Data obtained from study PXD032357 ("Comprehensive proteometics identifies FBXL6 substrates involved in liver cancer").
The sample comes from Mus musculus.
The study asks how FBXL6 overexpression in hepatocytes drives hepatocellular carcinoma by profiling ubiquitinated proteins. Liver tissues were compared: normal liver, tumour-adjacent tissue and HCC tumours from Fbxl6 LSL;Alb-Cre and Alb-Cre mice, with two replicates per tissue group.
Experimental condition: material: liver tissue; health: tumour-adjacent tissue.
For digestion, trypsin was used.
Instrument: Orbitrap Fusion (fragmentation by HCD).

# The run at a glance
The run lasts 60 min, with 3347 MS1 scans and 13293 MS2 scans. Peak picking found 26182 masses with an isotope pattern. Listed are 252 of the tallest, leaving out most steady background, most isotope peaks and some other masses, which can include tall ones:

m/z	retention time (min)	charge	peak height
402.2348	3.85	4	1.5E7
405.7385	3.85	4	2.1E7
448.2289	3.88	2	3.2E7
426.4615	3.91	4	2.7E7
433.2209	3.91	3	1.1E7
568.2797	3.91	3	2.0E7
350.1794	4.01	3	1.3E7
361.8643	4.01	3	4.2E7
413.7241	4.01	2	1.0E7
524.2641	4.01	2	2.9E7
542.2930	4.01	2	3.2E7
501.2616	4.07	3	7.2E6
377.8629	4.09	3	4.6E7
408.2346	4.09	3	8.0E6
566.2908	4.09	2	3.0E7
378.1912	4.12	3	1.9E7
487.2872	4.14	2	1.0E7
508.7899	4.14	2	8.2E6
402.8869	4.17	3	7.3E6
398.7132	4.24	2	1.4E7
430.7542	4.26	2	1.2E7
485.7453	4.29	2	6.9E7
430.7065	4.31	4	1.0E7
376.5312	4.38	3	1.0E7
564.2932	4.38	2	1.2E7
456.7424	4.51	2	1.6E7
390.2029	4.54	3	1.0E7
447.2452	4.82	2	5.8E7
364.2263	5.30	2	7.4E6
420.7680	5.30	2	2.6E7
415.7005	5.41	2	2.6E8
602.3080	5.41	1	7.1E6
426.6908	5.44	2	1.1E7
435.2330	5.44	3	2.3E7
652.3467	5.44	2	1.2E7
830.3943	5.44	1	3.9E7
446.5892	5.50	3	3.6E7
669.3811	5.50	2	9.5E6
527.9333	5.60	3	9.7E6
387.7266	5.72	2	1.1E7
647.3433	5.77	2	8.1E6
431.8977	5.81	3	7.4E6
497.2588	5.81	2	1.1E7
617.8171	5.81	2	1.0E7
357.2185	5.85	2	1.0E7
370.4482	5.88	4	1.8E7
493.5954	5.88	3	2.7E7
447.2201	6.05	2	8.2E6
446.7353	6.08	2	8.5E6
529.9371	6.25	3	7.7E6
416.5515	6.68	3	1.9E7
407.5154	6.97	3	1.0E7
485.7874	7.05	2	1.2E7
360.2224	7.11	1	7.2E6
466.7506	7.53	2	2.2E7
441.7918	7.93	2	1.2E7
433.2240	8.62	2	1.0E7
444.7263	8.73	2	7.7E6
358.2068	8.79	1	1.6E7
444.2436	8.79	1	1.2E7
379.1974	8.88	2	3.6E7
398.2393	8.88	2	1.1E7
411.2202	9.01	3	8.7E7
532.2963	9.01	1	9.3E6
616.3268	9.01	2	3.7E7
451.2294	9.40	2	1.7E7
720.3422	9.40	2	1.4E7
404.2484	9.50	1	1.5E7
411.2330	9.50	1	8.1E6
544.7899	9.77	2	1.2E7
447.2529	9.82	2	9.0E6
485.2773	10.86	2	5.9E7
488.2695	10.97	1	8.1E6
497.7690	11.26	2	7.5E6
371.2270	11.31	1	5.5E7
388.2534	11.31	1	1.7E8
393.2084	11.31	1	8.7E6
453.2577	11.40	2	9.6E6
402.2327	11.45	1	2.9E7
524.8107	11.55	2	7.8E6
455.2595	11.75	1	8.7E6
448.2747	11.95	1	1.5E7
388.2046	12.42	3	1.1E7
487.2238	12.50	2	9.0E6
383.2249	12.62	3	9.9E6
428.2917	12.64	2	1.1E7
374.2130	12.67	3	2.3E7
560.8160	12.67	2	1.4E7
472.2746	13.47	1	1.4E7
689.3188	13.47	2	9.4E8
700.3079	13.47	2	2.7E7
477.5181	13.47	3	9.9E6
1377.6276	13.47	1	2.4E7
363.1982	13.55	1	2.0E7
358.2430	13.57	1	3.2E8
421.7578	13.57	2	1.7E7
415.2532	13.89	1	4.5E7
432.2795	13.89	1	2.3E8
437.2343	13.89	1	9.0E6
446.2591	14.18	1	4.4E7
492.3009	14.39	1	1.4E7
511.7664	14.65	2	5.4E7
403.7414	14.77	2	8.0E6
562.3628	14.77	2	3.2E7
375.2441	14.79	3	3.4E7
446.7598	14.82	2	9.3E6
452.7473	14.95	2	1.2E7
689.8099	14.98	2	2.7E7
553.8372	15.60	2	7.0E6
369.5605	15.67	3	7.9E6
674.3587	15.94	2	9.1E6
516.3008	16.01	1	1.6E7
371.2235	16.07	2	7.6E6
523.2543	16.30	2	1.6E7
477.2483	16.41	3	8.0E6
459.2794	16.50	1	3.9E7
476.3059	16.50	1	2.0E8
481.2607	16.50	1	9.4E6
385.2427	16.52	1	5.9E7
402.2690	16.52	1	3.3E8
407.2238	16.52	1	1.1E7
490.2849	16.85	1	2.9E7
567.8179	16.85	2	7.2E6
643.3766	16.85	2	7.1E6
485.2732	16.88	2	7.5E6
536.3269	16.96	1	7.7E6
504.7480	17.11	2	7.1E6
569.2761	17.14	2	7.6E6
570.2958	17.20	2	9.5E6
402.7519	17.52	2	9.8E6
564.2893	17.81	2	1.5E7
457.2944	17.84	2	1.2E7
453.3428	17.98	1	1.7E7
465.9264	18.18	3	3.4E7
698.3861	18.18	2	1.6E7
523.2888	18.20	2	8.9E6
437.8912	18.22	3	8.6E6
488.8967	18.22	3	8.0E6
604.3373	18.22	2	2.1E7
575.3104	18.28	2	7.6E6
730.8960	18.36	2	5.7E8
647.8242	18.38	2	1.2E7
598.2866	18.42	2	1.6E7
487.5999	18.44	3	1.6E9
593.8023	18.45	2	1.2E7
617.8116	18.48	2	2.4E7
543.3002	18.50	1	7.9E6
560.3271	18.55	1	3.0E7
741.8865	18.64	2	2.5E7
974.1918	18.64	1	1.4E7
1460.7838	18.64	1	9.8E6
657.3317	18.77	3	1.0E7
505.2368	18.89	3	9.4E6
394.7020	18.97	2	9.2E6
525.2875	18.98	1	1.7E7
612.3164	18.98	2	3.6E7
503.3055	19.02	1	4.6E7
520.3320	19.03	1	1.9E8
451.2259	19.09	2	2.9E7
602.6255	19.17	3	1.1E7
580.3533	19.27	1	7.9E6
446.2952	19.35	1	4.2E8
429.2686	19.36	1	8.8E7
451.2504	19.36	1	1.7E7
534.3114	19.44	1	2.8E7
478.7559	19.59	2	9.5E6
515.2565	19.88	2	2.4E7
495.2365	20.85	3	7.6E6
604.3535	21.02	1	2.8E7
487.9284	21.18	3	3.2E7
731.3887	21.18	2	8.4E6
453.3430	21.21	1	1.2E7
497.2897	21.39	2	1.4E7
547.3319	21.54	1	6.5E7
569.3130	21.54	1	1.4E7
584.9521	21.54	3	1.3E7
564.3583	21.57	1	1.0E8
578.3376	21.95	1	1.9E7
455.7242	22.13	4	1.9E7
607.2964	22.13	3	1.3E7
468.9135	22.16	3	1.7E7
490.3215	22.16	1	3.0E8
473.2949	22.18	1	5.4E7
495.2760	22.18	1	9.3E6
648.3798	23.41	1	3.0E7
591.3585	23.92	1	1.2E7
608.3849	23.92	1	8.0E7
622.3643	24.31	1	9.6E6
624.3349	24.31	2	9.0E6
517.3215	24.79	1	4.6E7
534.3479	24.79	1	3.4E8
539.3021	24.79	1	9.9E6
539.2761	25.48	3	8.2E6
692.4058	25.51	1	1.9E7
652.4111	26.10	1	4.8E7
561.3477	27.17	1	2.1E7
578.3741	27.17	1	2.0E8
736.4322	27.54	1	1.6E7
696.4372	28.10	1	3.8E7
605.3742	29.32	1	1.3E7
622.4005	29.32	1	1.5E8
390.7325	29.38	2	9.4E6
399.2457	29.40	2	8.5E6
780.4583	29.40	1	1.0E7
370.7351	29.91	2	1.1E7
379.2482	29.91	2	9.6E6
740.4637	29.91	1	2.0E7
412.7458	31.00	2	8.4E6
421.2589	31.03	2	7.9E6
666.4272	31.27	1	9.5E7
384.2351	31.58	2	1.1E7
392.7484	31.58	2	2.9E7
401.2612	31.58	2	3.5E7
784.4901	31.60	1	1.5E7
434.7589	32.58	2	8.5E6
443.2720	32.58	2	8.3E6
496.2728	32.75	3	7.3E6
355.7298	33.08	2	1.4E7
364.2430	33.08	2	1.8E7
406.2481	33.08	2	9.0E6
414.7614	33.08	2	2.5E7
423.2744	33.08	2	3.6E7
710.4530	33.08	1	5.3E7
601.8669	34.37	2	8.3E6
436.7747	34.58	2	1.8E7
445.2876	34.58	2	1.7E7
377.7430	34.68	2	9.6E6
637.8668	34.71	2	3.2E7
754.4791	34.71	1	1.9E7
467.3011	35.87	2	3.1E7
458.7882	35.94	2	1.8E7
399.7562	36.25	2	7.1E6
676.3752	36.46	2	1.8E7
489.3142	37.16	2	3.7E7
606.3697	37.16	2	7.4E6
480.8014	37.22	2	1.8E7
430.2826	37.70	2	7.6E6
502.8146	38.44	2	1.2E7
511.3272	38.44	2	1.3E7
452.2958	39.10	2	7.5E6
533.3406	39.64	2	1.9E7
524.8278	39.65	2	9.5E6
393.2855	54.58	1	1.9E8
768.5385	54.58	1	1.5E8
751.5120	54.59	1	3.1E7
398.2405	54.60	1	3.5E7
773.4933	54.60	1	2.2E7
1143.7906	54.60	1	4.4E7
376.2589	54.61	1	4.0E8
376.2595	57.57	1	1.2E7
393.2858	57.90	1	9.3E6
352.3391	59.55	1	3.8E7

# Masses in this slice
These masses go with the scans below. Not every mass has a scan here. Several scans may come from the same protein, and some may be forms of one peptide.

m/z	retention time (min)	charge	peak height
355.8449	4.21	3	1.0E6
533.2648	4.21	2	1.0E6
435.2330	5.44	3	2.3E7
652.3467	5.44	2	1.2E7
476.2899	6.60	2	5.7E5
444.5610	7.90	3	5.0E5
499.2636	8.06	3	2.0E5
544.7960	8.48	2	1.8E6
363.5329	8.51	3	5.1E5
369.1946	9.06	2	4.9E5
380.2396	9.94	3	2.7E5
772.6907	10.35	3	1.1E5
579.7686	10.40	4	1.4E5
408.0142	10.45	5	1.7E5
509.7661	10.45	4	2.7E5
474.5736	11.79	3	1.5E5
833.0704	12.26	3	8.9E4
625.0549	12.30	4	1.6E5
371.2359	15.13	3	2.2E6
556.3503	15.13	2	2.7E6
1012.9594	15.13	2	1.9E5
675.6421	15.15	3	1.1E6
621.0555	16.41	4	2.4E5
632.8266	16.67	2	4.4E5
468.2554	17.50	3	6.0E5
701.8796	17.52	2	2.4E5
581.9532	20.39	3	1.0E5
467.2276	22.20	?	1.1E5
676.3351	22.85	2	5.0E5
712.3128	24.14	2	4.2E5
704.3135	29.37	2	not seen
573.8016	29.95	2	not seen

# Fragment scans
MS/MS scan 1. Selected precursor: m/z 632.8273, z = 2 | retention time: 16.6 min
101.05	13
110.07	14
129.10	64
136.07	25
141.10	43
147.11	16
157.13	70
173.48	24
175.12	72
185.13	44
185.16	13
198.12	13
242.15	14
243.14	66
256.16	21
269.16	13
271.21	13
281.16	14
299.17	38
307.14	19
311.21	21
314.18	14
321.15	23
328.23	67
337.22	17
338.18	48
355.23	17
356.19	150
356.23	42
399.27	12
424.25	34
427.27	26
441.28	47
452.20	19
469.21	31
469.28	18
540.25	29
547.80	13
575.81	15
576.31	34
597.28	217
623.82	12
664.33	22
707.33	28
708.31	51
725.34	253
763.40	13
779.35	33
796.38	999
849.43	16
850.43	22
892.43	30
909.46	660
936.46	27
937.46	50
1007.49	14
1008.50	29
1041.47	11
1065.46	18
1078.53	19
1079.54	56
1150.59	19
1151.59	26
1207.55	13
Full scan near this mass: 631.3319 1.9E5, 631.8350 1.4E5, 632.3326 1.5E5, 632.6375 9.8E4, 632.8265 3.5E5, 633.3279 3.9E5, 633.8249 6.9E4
Candidates:
* [Acetyl]-AK[GG]IAQGAMYR, probability 99%
Protein: Annexin A6 (Anxa6, P14824)
Matched peaks: 796.38 y7; 909.46 y8; 725.34 y6; 597.28 y5; 356.19 b2; 175.12 y1; 157.13 internal-IA-CO; 328.23 internal-K[GG]I-CO; 708.31 y6-NH3; 338.18 y2; 441.28 a3; 185.13 internal-IA; 356.23 internal-K[GG]I; 576.31 y9++; 779.35 y7-NH3; 469.21 y3; 892.43 y8-NH3; 540.25 y4; 427.27 internal-K[GG]IA; 1151.59 y9; 136.07 immonium Y; 321.15 y2-NH3; 452.20 y3-NH3; 469.28 b3; 623.82 p-H2O++

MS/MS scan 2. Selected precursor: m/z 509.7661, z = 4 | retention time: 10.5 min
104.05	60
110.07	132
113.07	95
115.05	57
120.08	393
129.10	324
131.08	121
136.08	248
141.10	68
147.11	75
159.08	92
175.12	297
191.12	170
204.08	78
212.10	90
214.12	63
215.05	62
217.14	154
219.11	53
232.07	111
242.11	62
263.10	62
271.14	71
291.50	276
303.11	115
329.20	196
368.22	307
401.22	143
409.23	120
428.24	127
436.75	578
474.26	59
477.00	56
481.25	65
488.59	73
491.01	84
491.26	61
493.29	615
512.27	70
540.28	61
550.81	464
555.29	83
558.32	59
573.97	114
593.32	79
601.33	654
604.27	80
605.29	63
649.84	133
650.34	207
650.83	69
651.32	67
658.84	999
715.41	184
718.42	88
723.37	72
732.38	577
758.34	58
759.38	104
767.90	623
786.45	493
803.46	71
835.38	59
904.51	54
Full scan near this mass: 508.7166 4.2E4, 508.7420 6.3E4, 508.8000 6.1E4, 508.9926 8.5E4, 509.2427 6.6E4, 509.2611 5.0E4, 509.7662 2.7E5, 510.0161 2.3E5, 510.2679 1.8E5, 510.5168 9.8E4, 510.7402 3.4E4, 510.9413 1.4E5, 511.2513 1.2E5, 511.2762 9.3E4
Candidates:
* GTTK[GG]AFDTDIHAVRPHR, probability 99%
Protein: Histidine ammonia-lyase (Hal, P35492)
Matched peaks: 658.84 y11++; 601.33 y10++; 767.90 y13++; 493.29 y8++; 436.75 y7++; 732.38 y12++; 550.81 y9++; 120.08 immonium F; 368.22 y6++; 175.12 y1; 291.50 y7+++; 650.34 y11-NH3++; 329.20 y8+++; 191.12 internal-AF-CO; 401.22 y10+++; 649.84 y11-H2O++; 110.07 immonium H; 428.24 y7-NH3++; 131.08 a2; 409.23 y3; 759.38 y13-NH3++; 159.08 b2; 718.42 y6-NH3; 555.29 b5-H2O; 488.59 y12+++; 723.37 y12-H2O++; 512.27 y13+++; 263.10 internal-FD; 242.11 b3-H2O; 219.11 internal-AF

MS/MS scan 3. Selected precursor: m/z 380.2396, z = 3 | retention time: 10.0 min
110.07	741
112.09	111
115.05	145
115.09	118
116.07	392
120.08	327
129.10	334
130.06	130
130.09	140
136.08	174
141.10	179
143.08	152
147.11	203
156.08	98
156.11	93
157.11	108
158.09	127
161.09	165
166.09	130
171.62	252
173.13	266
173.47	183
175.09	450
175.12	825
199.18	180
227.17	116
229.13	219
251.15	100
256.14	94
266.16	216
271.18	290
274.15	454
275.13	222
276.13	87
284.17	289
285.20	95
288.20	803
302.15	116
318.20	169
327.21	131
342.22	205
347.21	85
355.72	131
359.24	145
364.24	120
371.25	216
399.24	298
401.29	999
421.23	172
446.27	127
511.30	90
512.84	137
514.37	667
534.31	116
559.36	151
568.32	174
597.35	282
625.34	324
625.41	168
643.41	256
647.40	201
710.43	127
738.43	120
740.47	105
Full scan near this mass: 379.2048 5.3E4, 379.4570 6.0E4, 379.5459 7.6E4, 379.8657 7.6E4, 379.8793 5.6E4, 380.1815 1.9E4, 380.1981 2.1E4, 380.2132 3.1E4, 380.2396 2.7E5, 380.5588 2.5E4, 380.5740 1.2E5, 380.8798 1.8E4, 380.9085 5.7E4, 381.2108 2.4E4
Candidates:
* RK[GG]PELILR, probability 90%
* RK[GG]PEIILR, probability 10%
Mass alone cannot separate the I and L versions.
Protein: Cytochrome P450 CYP4F15 (Cyp4f15, Q99N18)
Matched peaks, taking the likeliest candidate: 401.29 y3; 175.12 y1; 288.20 y2; 514.37 y4; 625.34 b4; 399.24 b2; 271.18 y2-NH3; 597.35 a4; 643.41 y5; 371.25 a2; 158.09 y1-NH3; 710.43 a5; 738.43 b5; 112.09 immonium R-NH3; 157.11 y1-H2O; 740.47 y6

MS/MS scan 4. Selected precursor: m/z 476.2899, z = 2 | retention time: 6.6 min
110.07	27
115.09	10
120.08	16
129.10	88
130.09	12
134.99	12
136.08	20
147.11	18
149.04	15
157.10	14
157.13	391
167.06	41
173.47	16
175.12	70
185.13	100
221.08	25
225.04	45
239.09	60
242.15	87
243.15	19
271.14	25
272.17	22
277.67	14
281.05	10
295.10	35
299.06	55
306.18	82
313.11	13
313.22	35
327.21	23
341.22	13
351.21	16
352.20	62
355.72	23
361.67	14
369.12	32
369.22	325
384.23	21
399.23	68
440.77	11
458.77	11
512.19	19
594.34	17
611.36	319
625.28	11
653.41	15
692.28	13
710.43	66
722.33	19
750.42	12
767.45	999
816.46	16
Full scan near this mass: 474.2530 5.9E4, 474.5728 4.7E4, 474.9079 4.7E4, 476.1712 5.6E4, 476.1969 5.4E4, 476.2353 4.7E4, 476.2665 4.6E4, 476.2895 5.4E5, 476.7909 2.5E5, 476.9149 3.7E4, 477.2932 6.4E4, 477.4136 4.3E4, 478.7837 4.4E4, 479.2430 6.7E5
Candidates:
* AIGVK[GG]PPR, probability 99%
Protein: Transitional endoplasmic reticulum ATPase (Vcp, Q01853)
Matched peaks: 767.45 y6; 157.13 a2; 369.22 y3; 611.36 y4; 185.13 b2; 129.10 internal-GV-CO; 242.15 b3; 306.18 y4++; 175.12 y1; 399.23 internal-GVK[GG]; 710.43 y5; 352.20 y3-NH3; 313.22 a4; 355.72 y5++; 272.17 y2; 384.23 y6++; 594.34 y4-NH3; 351.21 y3-H2O; 157.10 internal-GV; 341.22 b4; 750.42 y6-NH3; 440.77 y7++

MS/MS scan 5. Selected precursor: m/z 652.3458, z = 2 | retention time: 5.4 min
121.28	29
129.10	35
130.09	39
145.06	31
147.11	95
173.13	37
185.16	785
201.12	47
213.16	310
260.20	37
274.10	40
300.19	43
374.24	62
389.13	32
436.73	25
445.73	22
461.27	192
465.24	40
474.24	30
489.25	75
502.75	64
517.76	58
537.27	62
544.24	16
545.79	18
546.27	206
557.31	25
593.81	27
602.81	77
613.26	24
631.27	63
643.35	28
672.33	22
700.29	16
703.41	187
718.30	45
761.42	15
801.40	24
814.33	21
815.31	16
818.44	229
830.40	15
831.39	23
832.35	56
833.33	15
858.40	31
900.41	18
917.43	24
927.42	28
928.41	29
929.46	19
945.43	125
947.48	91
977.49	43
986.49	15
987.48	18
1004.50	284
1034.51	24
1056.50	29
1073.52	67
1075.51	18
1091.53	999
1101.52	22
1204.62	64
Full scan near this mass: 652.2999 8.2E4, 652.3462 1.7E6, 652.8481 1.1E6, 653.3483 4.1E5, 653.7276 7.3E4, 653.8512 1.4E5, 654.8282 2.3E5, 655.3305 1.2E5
Candidates:
* VLSGEDK[GG]SNIK, probability 99%
Protein: Hemoglobin subunit alpha (Hba, P01942) (or a close relative)
Matched peaks: 1091.53 y9; 185.16 a2; 213.16 b2; 1004.50 y8; 818.44 y6; 546.27 y9++; 461.27 y4; 703.41 y5; 147.11 y1; 947.48 y7; 602.81 y10++; 1073.52 y9-H2O; 1204.62 y10; 502.75 y8++; 537.27 y9-H2O++; 374.24 y3; 201.12 internal-LS; 300.19 b3; 465.24 y7-H2O++; 274.10 internal-SGE; 130.09 y1-NH3; 173.13 internal-LS-CO; 260.20 y2; 129.10 y1-H2O; 389.13 internal-SGED; 145.06 internal-SG; 474.24 y7++; 643.35 p-H2O++; 593.81 y10-H2O++; 557.31 internal-K[GG]SNI; 801.40 y6-NH3; 929.46 y7-H2O; 987.48 y8-NH3; 544.24 internal-GEDK[GG]; 986.49 y8-H2O

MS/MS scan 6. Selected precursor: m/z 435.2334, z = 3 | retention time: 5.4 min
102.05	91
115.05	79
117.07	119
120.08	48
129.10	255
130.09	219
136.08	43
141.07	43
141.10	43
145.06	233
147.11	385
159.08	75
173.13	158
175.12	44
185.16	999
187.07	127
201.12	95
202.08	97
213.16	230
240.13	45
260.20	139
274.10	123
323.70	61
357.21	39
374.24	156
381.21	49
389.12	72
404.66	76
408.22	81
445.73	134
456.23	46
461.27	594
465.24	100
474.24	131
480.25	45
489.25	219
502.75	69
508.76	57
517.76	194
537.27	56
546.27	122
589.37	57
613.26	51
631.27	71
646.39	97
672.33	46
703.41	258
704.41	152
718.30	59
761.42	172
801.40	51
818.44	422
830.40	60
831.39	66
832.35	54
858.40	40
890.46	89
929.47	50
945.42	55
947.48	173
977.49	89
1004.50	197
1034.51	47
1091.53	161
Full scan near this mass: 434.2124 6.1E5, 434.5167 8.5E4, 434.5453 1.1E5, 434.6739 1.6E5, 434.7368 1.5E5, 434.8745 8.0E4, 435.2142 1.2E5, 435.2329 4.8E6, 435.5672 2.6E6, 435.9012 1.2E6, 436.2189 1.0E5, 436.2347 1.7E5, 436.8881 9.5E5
Same neutral mass as scan 5, at another charge and at about the same time. The peaks in common include that scan's y5, y6, y7, y7++, y8, y8++, y9 and y9++.
Candidates:
* VLSGEDK[GG]SNIK, probability 99%
Protein: Hemoglobin subunit alpha (Hba, P01942) (or a close relative)
Matched peaks: 185.16 a2; 461.27 y4; 818.44 y6; 147.11 y1; 703.41 y5; 129.10 y1-H2O; 145.06 internal-SG; 213.16 b2; 130.09 y1-NH3; 1004.50 y8; 947.48 y7; 1091.53 y9; 173.13 internal-LS-CO; 374.24 y3; 260.20 y2; 474.24 y7++; 187.07 internal-GE; 274.10 internal-SGE; 546.27 y9++; 117.07 internal-SG-CO; 465.24 y7-H2O++; 202.08 internal-SN; 201.12 internal-LS; 102.05 immonium E; 159.08 internal-GE-CO; 502.75 y8++; 537.27 y9-H2O++; 929.47 y7-H2O; 357.21 b4

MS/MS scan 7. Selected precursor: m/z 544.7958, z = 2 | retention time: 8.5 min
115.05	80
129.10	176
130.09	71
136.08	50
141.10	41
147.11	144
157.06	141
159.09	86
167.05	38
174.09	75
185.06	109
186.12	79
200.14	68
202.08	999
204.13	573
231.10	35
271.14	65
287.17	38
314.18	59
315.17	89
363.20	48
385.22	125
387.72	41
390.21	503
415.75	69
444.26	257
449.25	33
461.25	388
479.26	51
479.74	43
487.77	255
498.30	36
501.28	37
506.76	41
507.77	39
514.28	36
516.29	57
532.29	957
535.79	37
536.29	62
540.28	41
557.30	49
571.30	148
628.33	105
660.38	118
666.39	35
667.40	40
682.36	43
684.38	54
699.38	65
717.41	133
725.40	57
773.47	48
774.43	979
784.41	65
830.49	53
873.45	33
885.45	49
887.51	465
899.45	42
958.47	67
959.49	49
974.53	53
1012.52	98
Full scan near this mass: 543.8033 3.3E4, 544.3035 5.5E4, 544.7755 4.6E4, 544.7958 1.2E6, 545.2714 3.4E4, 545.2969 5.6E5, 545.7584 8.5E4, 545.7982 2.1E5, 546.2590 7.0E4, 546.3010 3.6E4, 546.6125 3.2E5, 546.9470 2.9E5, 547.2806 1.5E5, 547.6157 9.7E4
Candidates:
* SNIK[GG]AAWGK, probability 99%
Protein: Hemoglobin subunit alpha (Hba, P01942) (or a close relative)
Matched peaks: 202.08 b2; 774.43 y6; 532.29 y5; 204.13 y2; 390.21 y3; 887.51 y7; 461.25 y4; 444.26 y7++; 129.10 y1-H2O; 571.30 internal-K[GG]AAW; 147.11 y1; 385.22 internal-K[GG]AA; 185.06 b2-NH3; 315.17 b3; 159.09 immonium W; 186.12 y2-H2O; 174.09 a2; 130.09 y1-NH3; 699.38 b6; 536.29 p-NH3++; 314.18 internal-K[GG]A; 885.45 b7; 557.30 b4; 682.36 b6-NH3; 387.72 y6++; 540.28 b4-NH3; 287.17 a3; 501.28 y8++; 535.79 p-H2O++; 498.30 internal-IK[GG]AA

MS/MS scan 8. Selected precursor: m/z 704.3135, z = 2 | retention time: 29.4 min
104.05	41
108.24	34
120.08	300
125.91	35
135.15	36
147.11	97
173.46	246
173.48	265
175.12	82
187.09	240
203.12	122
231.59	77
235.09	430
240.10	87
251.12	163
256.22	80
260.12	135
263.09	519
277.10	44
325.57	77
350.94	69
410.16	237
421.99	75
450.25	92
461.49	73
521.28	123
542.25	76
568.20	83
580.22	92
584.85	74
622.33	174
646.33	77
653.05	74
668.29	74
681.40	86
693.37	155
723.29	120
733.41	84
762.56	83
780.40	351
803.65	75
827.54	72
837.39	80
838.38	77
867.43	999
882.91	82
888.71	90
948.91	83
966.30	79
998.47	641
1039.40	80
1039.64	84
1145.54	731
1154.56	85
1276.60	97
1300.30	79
Candidates:
* MMFMSSATAFQR, probability 99%
Protein: Microsomal glutathione S-transferase 1 (Mgst1, Q91VS7)
Matched peaks: 867.43 y8; 1145.54 y10; 998.47 y9; 263.09 b2; 235.09 a2; 780.40 y7; 120.08 immonium F; 410.16 b3; 622.33 y5; 693.37 y6; 260.12 internal-SAT; 521.28 y4; 1276.60 y11; 450.25 y3; 175.12 y1; 104.05 immonium M

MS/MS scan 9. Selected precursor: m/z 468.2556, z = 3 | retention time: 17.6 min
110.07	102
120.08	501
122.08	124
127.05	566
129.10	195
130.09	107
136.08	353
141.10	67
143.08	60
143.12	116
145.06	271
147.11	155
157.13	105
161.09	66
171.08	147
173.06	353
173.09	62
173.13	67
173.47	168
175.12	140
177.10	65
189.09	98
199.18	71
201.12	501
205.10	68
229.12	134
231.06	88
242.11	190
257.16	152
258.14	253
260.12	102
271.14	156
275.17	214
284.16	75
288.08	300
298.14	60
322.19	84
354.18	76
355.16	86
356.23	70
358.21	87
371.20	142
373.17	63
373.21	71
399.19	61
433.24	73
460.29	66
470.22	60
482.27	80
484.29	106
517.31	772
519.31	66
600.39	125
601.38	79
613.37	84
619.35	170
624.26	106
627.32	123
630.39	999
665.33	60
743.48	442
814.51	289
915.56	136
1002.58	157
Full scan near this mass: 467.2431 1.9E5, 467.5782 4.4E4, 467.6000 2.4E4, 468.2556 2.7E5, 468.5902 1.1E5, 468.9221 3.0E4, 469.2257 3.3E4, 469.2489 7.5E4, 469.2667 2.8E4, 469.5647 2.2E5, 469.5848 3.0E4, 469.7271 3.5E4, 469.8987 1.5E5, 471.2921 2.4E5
Candidates:
* GDDLSTAILK[GG]QK, probability 99%
Protein: Transitional endoplasmic reticulum ATPase (Vcp, Q01853)
Matched peaks: 630.39 y4; 517.31 y3; 201.12 internal-LS; 743.48 y5; 173.06 b2; 288.08 b3; 814.51 y6; 145.06 a2; 258.14 y2-NH3; 275.17 y2; 129.10 y1-H2O; 242.11 internal-STA-H2O; 1002.58 y8; 147.11 y1; 257.16 y2-H2O; 171.08 internal-ST-H2O; 371.20 internal-K[GG]Q; 915.56 y7; 229.12 internal-DL; 130.09 y1-NH3; 260.12 internal-STA; 189.09 internal-ST; 231.06 internal-DD; 613.37 y4-NH3; 373.21 internal-LSTA; 356.23 internal-LK[GG]; 173.13 internal-LS-CO; 161.09 internal-ST-CO; 173.09 internal-TA

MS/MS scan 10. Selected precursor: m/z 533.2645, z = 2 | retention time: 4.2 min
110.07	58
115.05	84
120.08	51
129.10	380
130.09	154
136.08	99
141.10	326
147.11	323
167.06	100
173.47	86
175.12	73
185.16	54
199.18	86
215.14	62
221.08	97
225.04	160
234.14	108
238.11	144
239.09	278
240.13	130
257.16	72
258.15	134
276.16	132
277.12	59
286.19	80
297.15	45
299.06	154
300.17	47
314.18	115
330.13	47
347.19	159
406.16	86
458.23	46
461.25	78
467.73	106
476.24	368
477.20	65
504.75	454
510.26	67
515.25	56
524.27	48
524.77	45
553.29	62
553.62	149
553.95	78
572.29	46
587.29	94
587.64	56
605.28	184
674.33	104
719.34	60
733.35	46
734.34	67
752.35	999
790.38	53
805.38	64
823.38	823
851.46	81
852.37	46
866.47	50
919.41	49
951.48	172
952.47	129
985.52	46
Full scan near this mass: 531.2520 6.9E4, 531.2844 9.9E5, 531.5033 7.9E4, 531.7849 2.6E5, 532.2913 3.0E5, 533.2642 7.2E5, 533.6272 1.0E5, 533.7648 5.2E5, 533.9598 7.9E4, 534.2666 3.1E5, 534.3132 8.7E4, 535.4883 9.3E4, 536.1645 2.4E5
Candidates:
* K[GG]AFEEAEK, probability 99%
Protein: Transitional endoplasmic reticulum ATPase (Vcp, Q01853)
Matched peaks: 752.35 y6; 823.38 y7; 129.10 y1-H2O; 476.24 y4; 147.11 y1; 605.28 y5; 347.19 y3; 130.09 y1-NH3; 258.15 y2-H2O; 276.16 y2; 314.18 b2; 406.16 internal-FEE; 286.19 a2; 461.25 b3; 734.34 y6-H2O; 477.20 internal-AFEE; 719.34 b5; 277.12 internal-FE; 790.38 b6; 120.08 immonium F; 919.41 b7; 330.13 internal-EEA; 458.23 y4-H2O; 572.29 b4-H2O; 297.15 b2-NH3

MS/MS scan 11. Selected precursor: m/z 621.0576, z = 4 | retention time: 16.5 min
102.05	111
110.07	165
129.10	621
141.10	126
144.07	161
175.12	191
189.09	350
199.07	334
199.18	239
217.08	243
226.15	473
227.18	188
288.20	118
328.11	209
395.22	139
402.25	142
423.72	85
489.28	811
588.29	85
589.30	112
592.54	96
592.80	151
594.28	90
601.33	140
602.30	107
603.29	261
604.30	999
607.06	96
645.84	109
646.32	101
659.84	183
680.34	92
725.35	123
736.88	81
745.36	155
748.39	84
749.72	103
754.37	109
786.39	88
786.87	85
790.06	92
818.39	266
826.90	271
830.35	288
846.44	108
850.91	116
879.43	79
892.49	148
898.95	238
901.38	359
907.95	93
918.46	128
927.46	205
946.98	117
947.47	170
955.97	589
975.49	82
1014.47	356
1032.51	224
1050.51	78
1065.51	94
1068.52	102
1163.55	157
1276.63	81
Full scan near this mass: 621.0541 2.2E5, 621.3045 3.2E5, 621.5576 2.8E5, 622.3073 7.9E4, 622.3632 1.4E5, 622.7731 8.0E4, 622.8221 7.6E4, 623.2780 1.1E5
Candidates:
* DTEPKPLEGTHLMGEK[GG]DSNIR, probability 99%
Protein: Ferroportin (Slc40a1, Q9JHI9)
Matched peaks: 604.30 y5; 489.28 y4; 955.97 y16++; 226.15 internal-PK; 189.09 a2; 199.07 b2-H2O; 818.39 b15++; 603.29 b11++; 217.08 b2; 1032.51 y8; 328.11 b3-H2O; 175.12 y1; 659.84 b12++; 947.47 y16-NH3++; 110.07 immonium H; 1163.55 y9; 745.36 b14-NH3++; 402.25 y3; 725.35 b13++; 288.20 y2; 946.98 y16-H2O++; 850.91 y14++; 102.05 immonium E; 846.44 y6; 1068.52 b10; 680.34 y17+++; 594.28 b11-H2O++; 786.39 y13++; 423.72 y6++; 975.49 y7; 1276.63 y10; 1050.51 b10-H2O

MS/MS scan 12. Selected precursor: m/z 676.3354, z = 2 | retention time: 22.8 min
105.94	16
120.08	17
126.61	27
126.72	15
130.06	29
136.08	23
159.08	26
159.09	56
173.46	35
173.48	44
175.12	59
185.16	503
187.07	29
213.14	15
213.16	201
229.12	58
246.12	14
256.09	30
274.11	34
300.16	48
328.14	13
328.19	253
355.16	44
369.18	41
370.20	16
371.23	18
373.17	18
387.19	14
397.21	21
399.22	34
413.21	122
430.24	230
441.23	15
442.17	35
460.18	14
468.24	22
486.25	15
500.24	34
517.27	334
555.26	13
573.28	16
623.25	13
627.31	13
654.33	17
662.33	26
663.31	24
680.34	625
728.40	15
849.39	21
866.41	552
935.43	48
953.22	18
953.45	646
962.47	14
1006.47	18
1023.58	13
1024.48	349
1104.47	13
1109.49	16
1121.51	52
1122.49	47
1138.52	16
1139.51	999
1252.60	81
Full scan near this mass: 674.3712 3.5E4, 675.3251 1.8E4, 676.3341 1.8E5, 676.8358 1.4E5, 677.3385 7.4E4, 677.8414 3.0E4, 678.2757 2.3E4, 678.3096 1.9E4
Candidates:
* VLDASWYSPGTR, probability 99%
Protein: Thiosulfate sulfurtransferase (Tst, P52196)
Matched peaks: 1139.51 y10; 953.45 y8; 680.34 y6; 866.41 y7; 185.16 a2; 1024.48 y9; 517.27 y5; 328.19 b3; 430.24 y4; 213.16 b2; 413.21 y4-NH3; 1252.60 y11; 175.12 y1; 229.12 internal-LD; 159.09 immonium W; 935.43 y8-H2O; 300.16 internal-LDA; 1122.49 y10-NH3; 274.11 internal-DAS; 399.22 b4; 500.24 y5-NH3; 256.09 internal-DAS-H2O; 187.07 internal-DA; 662.33 y6-H2O; 159.08 internal-AS; 663.31 y6-NH3; 136.08 immonium Y; 468.24 b5-H2O; 849.39 y7-NH3; 1006.47 y9-H2O; 371.23 a4; 654.33 b6-H2O; 486.25 b5; 387.19 internal-LDAS; 460.18 internal-DASW

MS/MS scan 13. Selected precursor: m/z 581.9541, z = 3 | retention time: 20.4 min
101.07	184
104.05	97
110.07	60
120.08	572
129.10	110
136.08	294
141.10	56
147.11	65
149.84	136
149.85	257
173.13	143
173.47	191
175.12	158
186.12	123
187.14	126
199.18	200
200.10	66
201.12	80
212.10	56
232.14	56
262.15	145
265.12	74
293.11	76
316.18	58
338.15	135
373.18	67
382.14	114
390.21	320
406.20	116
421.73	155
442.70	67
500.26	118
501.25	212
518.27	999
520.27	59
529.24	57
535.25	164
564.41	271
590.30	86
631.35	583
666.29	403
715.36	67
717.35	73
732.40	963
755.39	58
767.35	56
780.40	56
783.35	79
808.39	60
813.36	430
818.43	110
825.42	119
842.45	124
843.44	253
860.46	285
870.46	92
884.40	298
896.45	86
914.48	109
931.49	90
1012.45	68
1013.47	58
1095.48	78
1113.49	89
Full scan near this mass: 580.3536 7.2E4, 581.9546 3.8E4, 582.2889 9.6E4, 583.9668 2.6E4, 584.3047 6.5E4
Candidates:
* K[GG]YEMFAQTLQQSR, probability 99%
Protein: Transitional endoplasmic reticulum ATPase (Vcp, Q01853)
Matched peaks: 518.27 y4; 732.40 y6; 631.35 y5; 120.08 immonium F; 813.36 b5; 666.29 b4; 390.21 y3; 884.40 b6; 136.08 immonium Y; 860.46 y7; 843.44 y7-NH3; 501.25 y4-NH3; 101.07 immonium Q; 535.25 b3; 175.12 y1; 421.73 y7-H2O++; 262.15 y2; 842.45 y7-H2O; 500.26 y4-H2O; 406.20 b2; 914.48 y8-NH3; 104.05 immonium M; 931.49 y8; 1113.49 b8; 1095.48 b8-H2O; 293.11 internal-YE; 265.12 internal-YE-CO; 1012.45 b7; 373.18 y3-NH3; 442.70 b6++; 715.36 y6-NH3; 200.10 internal-AQ; 316.18 y5++

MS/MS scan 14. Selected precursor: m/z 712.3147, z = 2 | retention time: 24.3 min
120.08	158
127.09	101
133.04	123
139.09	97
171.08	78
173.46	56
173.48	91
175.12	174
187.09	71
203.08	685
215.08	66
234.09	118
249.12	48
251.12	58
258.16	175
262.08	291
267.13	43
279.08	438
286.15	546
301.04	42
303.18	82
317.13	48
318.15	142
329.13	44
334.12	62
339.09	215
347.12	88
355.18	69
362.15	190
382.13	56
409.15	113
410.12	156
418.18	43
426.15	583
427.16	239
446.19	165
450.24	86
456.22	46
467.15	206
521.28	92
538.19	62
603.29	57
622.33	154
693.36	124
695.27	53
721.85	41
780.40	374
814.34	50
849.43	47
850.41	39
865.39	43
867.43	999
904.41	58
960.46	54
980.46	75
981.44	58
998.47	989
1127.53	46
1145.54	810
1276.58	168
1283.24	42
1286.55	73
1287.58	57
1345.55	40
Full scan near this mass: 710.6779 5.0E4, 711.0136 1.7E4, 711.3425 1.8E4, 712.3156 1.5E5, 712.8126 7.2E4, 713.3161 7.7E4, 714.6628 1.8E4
Compared with scan 8, this peptide measures about 16.00 Da heavier. The peaks in common include that scan's y4, y5, y6, y7, y8, y9, y10 and y11. Shifted by that mass: scan 8's b2 to 279.08, b3 to 426.15.
Candidates:
* M[Oxidation]MFMSSATAFQR, probability 90%
* MM[Oxidation]FMSSATAFQR, probability 5%
Localization is not certain.
Protein: Microsomal glutathione S-transferase 1 (Mgst1, Q91VS7)
Matched peaks, taking the likeliest candidate: 867.43 y8; 998.47 y9; 1145.54 y10; 426.15 b3; 279.08 b2; 780.40 y7; 362.15 b3-CH4SO; 175.12 y1; 1276.58 y11; 120.08 immonium F; 622.33 y5; 693.36 y6; 521.28 y4; 450.24 y3; 303.18 y2; 980.46 y9-H2O; 215.08 b2-CH4SO; 981.44 y9-NH3; 1127.53 y10-H2O; 850.41 y8-NH3

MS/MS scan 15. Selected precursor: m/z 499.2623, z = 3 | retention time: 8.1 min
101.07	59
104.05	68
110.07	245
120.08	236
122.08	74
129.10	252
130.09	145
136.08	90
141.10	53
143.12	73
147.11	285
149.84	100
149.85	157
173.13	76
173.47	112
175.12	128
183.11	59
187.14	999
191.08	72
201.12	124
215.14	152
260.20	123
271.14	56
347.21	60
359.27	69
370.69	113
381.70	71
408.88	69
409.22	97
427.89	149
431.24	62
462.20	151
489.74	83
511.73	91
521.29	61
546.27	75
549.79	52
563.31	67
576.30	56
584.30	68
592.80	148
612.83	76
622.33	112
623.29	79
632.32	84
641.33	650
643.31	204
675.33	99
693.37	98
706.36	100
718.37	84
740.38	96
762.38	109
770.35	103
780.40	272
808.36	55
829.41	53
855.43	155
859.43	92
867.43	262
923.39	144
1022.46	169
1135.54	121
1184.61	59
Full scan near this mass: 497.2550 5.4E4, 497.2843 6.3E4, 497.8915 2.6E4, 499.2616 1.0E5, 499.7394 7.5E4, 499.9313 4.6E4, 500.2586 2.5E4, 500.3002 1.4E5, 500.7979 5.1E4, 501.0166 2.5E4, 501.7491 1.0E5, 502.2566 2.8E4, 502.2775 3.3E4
Candidates:
* TLPSK[GG]HEDDVLK, probability 99%
Protein: Cytochrome P450 CYP4F15 (Cyp4f15, Q99N18)
Matched peaks: 187.14 a2; 641.33 y10++; 147.11 y1; 129.10 y1-H2O; 110.07 immonium H; 855.43 y7; 215.14 b2; 427.89 y10+++; 592.80 y9++; 130.09 y1-NH3; 260.20 y2; 675.33 b11++; 632.32 y10-H2O++; 718.37 y6; 359.27 y3; 1184.61 y9; 808.36 internal-PSK[GG]HED

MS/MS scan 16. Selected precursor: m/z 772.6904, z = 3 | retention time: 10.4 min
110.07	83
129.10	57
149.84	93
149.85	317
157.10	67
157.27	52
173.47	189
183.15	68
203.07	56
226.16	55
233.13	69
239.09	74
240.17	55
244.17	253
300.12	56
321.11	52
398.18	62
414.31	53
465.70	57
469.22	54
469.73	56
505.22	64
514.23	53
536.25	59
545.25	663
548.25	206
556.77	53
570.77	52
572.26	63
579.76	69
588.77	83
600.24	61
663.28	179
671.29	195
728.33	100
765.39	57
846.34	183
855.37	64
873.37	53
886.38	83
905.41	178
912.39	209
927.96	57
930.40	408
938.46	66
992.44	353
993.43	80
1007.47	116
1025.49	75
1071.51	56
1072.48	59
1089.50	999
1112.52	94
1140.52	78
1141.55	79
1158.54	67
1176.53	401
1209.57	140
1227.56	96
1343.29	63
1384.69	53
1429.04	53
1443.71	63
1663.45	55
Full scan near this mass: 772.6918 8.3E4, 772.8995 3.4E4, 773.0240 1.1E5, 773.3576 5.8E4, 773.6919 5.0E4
Candidates:
* SDPYHATTGPLSPSK[GG]DC[Carbamidomethyl]GSPK, probability 99%
Protein: Gap junction alpha-1 protein (Gja1, P23242)
Matched peaks: 1089.50 y9; 545.25 y9++; 930.40 b9; 1176.53 y10; 992.44 y8; 244.17 y2; 912.39 b9-H2O; 548.25 y5; 671.29 b6; 663.28 y6; 905.41 y7; 1209.57 b12-H2O; 1227.56 b12; 588.77 y10++; 110.07 immonium H; 993.43 b18++; 1140.52 b11; 579.76 y10-H2O++; 1158.54 y10-H2O; 157.10 y3-H2O++; 855.37 b8-H2O; 505.22 b10-H2O++; 1443.71 y13; 398.18 internal-PYH; 600.24 b5; 1072.48 y9-NH3; 536.25 y9-H2O++; 465.70 b9++; 129.10 y1-H2O; 1071.51 y9-H2O; 203.07 b2; 300.12 b3; 469.22 internal-PYHA; 873.37 b8; 514.23 b10++; 570.77 b11++

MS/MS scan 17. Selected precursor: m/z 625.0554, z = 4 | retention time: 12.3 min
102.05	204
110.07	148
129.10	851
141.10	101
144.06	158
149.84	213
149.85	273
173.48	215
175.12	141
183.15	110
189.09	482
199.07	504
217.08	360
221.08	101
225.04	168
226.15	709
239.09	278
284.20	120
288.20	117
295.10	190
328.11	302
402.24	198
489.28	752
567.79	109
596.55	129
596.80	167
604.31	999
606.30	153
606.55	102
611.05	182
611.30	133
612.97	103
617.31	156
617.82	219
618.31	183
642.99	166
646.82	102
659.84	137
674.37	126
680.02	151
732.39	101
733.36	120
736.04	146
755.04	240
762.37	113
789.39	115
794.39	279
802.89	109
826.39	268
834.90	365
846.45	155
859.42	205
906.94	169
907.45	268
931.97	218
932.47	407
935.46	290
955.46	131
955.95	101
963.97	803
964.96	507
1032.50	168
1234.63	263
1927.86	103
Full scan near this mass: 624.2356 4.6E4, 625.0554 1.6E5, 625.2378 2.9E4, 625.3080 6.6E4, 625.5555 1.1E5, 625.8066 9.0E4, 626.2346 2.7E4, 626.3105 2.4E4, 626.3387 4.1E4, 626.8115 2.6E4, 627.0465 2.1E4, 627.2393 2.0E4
Relative to scan 11, this peptide measures about 15.99 Da heavier. Recurring here: that scan's b12++, y1, y2, y3, y4, y5, y6 and y8. Shifted by that mass, divided by the ion's charge: that scan's b13++ to 733.36, b15++ to 826.39, y13++ to 794.39, y16++ to 963.97.
Candidates:
* DTEPKPLEGTHLM[Oxidation]GEK[GG]DSNIR, probability 99%
Protein: Ferroportin (Slc40a1, Q9JHI9)
Matched peaks: 604.31 y5; 963.97 y16++; 489.28 y4; 226.15 internal-PK; 199.07 b2-H2O; 189.09 a2; 932.47 y16-CH4SO++ isotope; 217.08 b2; 328.11 b3-H2O; 794.39 y13++; 826.39 b15++; 907.45 y15-NH3++ isotope; 931.97 y16-CH4SO++; 102.05 immonium E; 402.24 y3; 906.94 y15-NH3++; 1032.50 y8; 642.99 y16+++; 846.45 y6; 110.07 immonium H; 175.12 y1; 659.84 b12++; 955.46 y16-NH3++; 733.36 b13++; 288.20 y2; 646.82 y10++

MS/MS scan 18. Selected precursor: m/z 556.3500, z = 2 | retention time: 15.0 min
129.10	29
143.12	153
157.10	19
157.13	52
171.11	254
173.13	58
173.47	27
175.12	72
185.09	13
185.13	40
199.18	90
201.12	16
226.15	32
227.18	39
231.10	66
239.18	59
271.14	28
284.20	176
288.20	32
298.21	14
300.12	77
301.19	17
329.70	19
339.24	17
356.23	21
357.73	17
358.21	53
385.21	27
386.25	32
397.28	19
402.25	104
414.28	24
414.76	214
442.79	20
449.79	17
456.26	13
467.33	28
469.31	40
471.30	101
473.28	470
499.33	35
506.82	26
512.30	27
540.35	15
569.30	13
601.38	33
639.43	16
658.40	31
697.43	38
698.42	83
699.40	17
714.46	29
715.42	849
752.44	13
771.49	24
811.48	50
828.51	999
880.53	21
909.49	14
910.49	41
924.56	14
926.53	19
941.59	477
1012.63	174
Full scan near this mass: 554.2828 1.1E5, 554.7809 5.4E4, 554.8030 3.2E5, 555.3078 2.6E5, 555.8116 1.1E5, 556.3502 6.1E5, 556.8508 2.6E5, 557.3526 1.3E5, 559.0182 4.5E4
Candidates:
* VAILK[GG]ANLR, probability 99%
Protein: Transitional endoplasmic reticulum ATPase (Vcp, Q01853)
Matched peaks: 828.51 y6; 715.42 y5; 941.59 y7; 473.28 y4; 171.11 b2; 414.76 y6++; 284.20 b3; 1012.63 y8; 143.12 a2; 402.25 y3; 471.30 y7++; 199.18 internal-IL-CO; 175.12 y1; 358.21 y5++; 157.13 internal-AI-CO; 811.48 y6-NH3; 185.13 internal-AI; 469.31 internal-ILK[GG]; 227.18 internal-IL; 288.20 y2; 506.82 y8++; 356.23 internal-LK[GG]; 397.28 b4; 540.35 internal-AILK[GG]; 924.56 y7-NH3; 298.21 internal-AIL; 456.26 y4-NH3

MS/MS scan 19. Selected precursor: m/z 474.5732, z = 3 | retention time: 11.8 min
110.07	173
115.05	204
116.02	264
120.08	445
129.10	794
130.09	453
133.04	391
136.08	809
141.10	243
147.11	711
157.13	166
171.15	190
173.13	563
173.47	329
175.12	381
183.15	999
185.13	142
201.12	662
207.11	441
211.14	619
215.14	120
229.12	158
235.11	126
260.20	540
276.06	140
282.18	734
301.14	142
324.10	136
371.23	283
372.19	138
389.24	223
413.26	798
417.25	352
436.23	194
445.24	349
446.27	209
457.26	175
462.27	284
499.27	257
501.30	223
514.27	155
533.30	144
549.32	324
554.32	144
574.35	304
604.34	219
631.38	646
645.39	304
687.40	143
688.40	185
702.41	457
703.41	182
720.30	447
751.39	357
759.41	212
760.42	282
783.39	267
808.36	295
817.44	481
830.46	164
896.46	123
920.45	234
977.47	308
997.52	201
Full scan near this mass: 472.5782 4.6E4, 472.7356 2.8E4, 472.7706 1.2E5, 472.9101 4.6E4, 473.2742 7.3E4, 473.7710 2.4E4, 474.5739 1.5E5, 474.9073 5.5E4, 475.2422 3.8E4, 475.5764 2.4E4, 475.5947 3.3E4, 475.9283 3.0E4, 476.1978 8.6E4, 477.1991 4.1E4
Candidates:
* PLAYC[Carbamidomethyl]DAK[GG]EIK, probability 99%
Protein: Annexin A6 (Anxa6, P14824)
Matched peaks: 183.15 a2; 136.08 immonium Y; 129.10 y1-H2O; 282.18 b3; 147.11 y1; 631.38 y4; 211.14 b2; 260.20 y2; 817.44 y6; 702.41 y5; 130.09 y1-NH3; 720.30 b6; 133.04 immonium C(cam); 417.25 a4; 445.24 b4; 977.47 y7; 371.23 y3-H2O; 389.24 y3

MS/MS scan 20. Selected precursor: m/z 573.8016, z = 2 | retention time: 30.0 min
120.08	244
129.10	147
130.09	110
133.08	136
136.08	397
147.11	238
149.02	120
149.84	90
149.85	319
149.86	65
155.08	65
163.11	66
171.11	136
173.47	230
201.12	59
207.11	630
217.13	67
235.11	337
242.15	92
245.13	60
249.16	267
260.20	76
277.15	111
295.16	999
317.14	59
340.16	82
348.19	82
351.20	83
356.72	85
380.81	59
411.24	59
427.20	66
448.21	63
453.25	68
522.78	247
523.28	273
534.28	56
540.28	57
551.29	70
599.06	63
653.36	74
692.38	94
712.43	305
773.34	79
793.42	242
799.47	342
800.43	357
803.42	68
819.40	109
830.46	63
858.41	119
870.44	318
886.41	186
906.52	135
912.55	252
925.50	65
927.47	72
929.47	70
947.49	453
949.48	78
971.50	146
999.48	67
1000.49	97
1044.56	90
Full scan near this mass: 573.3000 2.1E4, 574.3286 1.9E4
Candidates: no reliable match

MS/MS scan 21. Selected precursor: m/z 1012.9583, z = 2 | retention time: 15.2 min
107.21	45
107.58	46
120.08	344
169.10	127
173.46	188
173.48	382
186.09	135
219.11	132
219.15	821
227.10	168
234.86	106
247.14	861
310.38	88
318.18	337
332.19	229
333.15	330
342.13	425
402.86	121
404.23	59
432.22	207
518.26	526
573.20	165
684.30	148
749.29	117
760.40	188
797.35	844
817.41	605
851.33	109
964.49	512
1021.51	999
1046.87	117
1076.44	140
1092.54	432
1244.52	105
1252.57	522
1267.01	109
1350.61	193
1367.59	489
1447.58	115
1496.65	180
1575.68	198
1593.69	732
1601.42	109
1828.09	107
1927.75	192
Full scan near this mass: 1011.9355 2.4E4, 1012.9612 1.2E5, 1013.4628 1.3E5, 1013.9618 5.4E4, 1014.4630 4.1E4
Candidates:
* VFANPEDC[Carbamidomethyl]AGFGK[GG]GENAK, probability 99%
Protein: Microsomal glutathione S-transferase 1 (Mgst1, Q91VS7)
Matched peaks: 1021.51 y9; 247.14 b2; 797.35 y14++; 219.15 a2; 1593.69 y14; 817.41 y7; 518.26 y5; 1252.57 y11; 964.49 y8; 1367.59 y12; 1092.54 y10; 342.13 internal-PED; 120.08 immonium F; 318.18 b3; 333.15 internal-FAN; 332.19 y3; 432.22 b4; 1575.68 y14-H2O; 760.40 y6; 1496.65 y13; 227.10 internal-PE; 573.20 internal-PEDC[Carbamidomethyl]A; 684.30 y12++; 186.09 internal-AN; 219.11 internal-FA

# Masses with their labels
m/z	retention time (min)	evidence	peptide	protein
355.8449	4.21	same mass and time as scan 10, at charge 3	K[GG]AFEEAEK	Vcp
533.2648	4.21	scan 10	K[GG]AFEEAEK	Vcp
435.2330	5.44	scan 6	VLSGEDK[GG]SNIK	Hba (or a close relative)
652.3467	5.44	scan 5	VLSGEDK[GG]SNIK	Hba (or a close relative)
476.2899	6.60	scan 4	AIGVK[GG]PPR	Vcp
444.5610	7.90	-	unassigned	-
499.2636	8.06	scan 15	TLPSK[GG]HEDDVLK	Cyp4f15
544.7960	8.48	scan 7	SNIK[GG]AAWGK	Hba (or a close relative)
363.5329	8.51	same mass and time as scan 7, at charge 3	SNIK[GG]AAWGK	Hba (or a close relative)
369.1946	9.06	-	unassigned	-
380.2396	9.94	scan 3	RK[GG]PELILR	Cyp4f15
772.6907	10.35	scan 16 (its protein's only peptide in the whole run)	SDPYHATTGPLSPSK[GG]DC[Carbamidomethyl]GSPK	Gja1 (rests on one peptide)
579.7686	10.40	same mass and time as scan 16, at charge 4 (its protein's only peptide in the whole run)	SDPYHATTGPLSPSK[GG]DC[Carbamidomethyl]GSPK	Gja1 (rests on one peptide)
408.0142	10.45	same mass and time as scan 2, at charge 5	GTTK[GG]AFDTDIHAVRPHR	Hal
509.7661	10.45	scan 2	GTTK[GG]AFDTDIHAVRPHR	Hal
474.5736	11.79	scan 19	PLAYC[Carbamidomethyl]DAK[GG]EIK	Anxa6
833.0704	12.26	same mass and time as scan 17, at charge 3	DTEPKPLEGTHLM[Oxidation]GEK[GG]DSNIR	Slc40a1
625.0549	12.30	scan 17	DTEPKPLEGTHLM[Oxidation]GEK[GG]DSNIR	Slc40a1
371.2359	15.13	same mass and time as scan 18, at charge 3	VAILK[GG]ANLR	Vcp
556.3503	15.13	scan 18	VAILK[GG]ANLR	Vcp
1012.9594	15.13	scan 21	VFANPEDC[Carbamidomethyl]AGFGK[GG]GENAK	Mgst1
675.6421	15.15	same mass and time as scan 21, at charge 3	VFANPEDC[Carbamidomethyl]AGFGK[GG]GENAK	Mgst1
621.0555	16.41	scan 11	DTEPKPLEGTHLMGEK[GG]DSNIR	Slc40a1
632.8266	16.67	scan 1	[Acetyl]-AK[GG]IAQGAMYR	Anxa6
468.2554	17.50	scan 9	GDDLSTAILK[GG]QK	Vcp
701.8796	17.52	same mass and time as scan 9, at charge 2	GDDLSTAILK[GG]QK	Vcp
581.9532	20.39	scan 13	K[GG]YEMFAQTLQQSR	Vcp
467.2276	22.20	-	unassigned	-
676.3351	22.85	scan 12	VLDASWYSPGTR	Tst
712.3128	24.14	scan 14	M[Oxidation]MFMSSATAFQR (site uncertain)	Mgst1
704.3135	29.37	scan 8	MMFMSSATAFQR	Mgst1
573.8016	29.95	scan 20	unassigned	-

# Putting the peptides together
- Scans 1 and 19: 2 peptides of Annexin A6 (Anxa6, P14824). These scans cover residues 2-11 and 92-102 of its 673 residues.
- Scans 3 and 15: 2 peptides of Cytochrome P450 CYP4F15 (Cyp4f15, Q99N18). These scans cover residues 282-293 and 512-519 of its 534 residues.
- Scans 4, 9, 10, 13 and 18: 5 peptides of Transitional endoplasmic reticulum ATPase (Vcp, Q01853). These scans cover residues 9-20, 232-239, 288-295, 654-662 and 754-766 of its 806 residues.
- Scans 5, 6 and 7: 2 peptides of Hemoglobin subunit alpha (Hba, P01942). These scans cover residues 2-17 of its 142 residues.
- Scans 8, 14 and 21: 2 peptides of Microsomal glutathione S-transferase 1 (Mgst1, Q91VS7). These scans cover residues 27-38 and 43-60 of its 155 residues.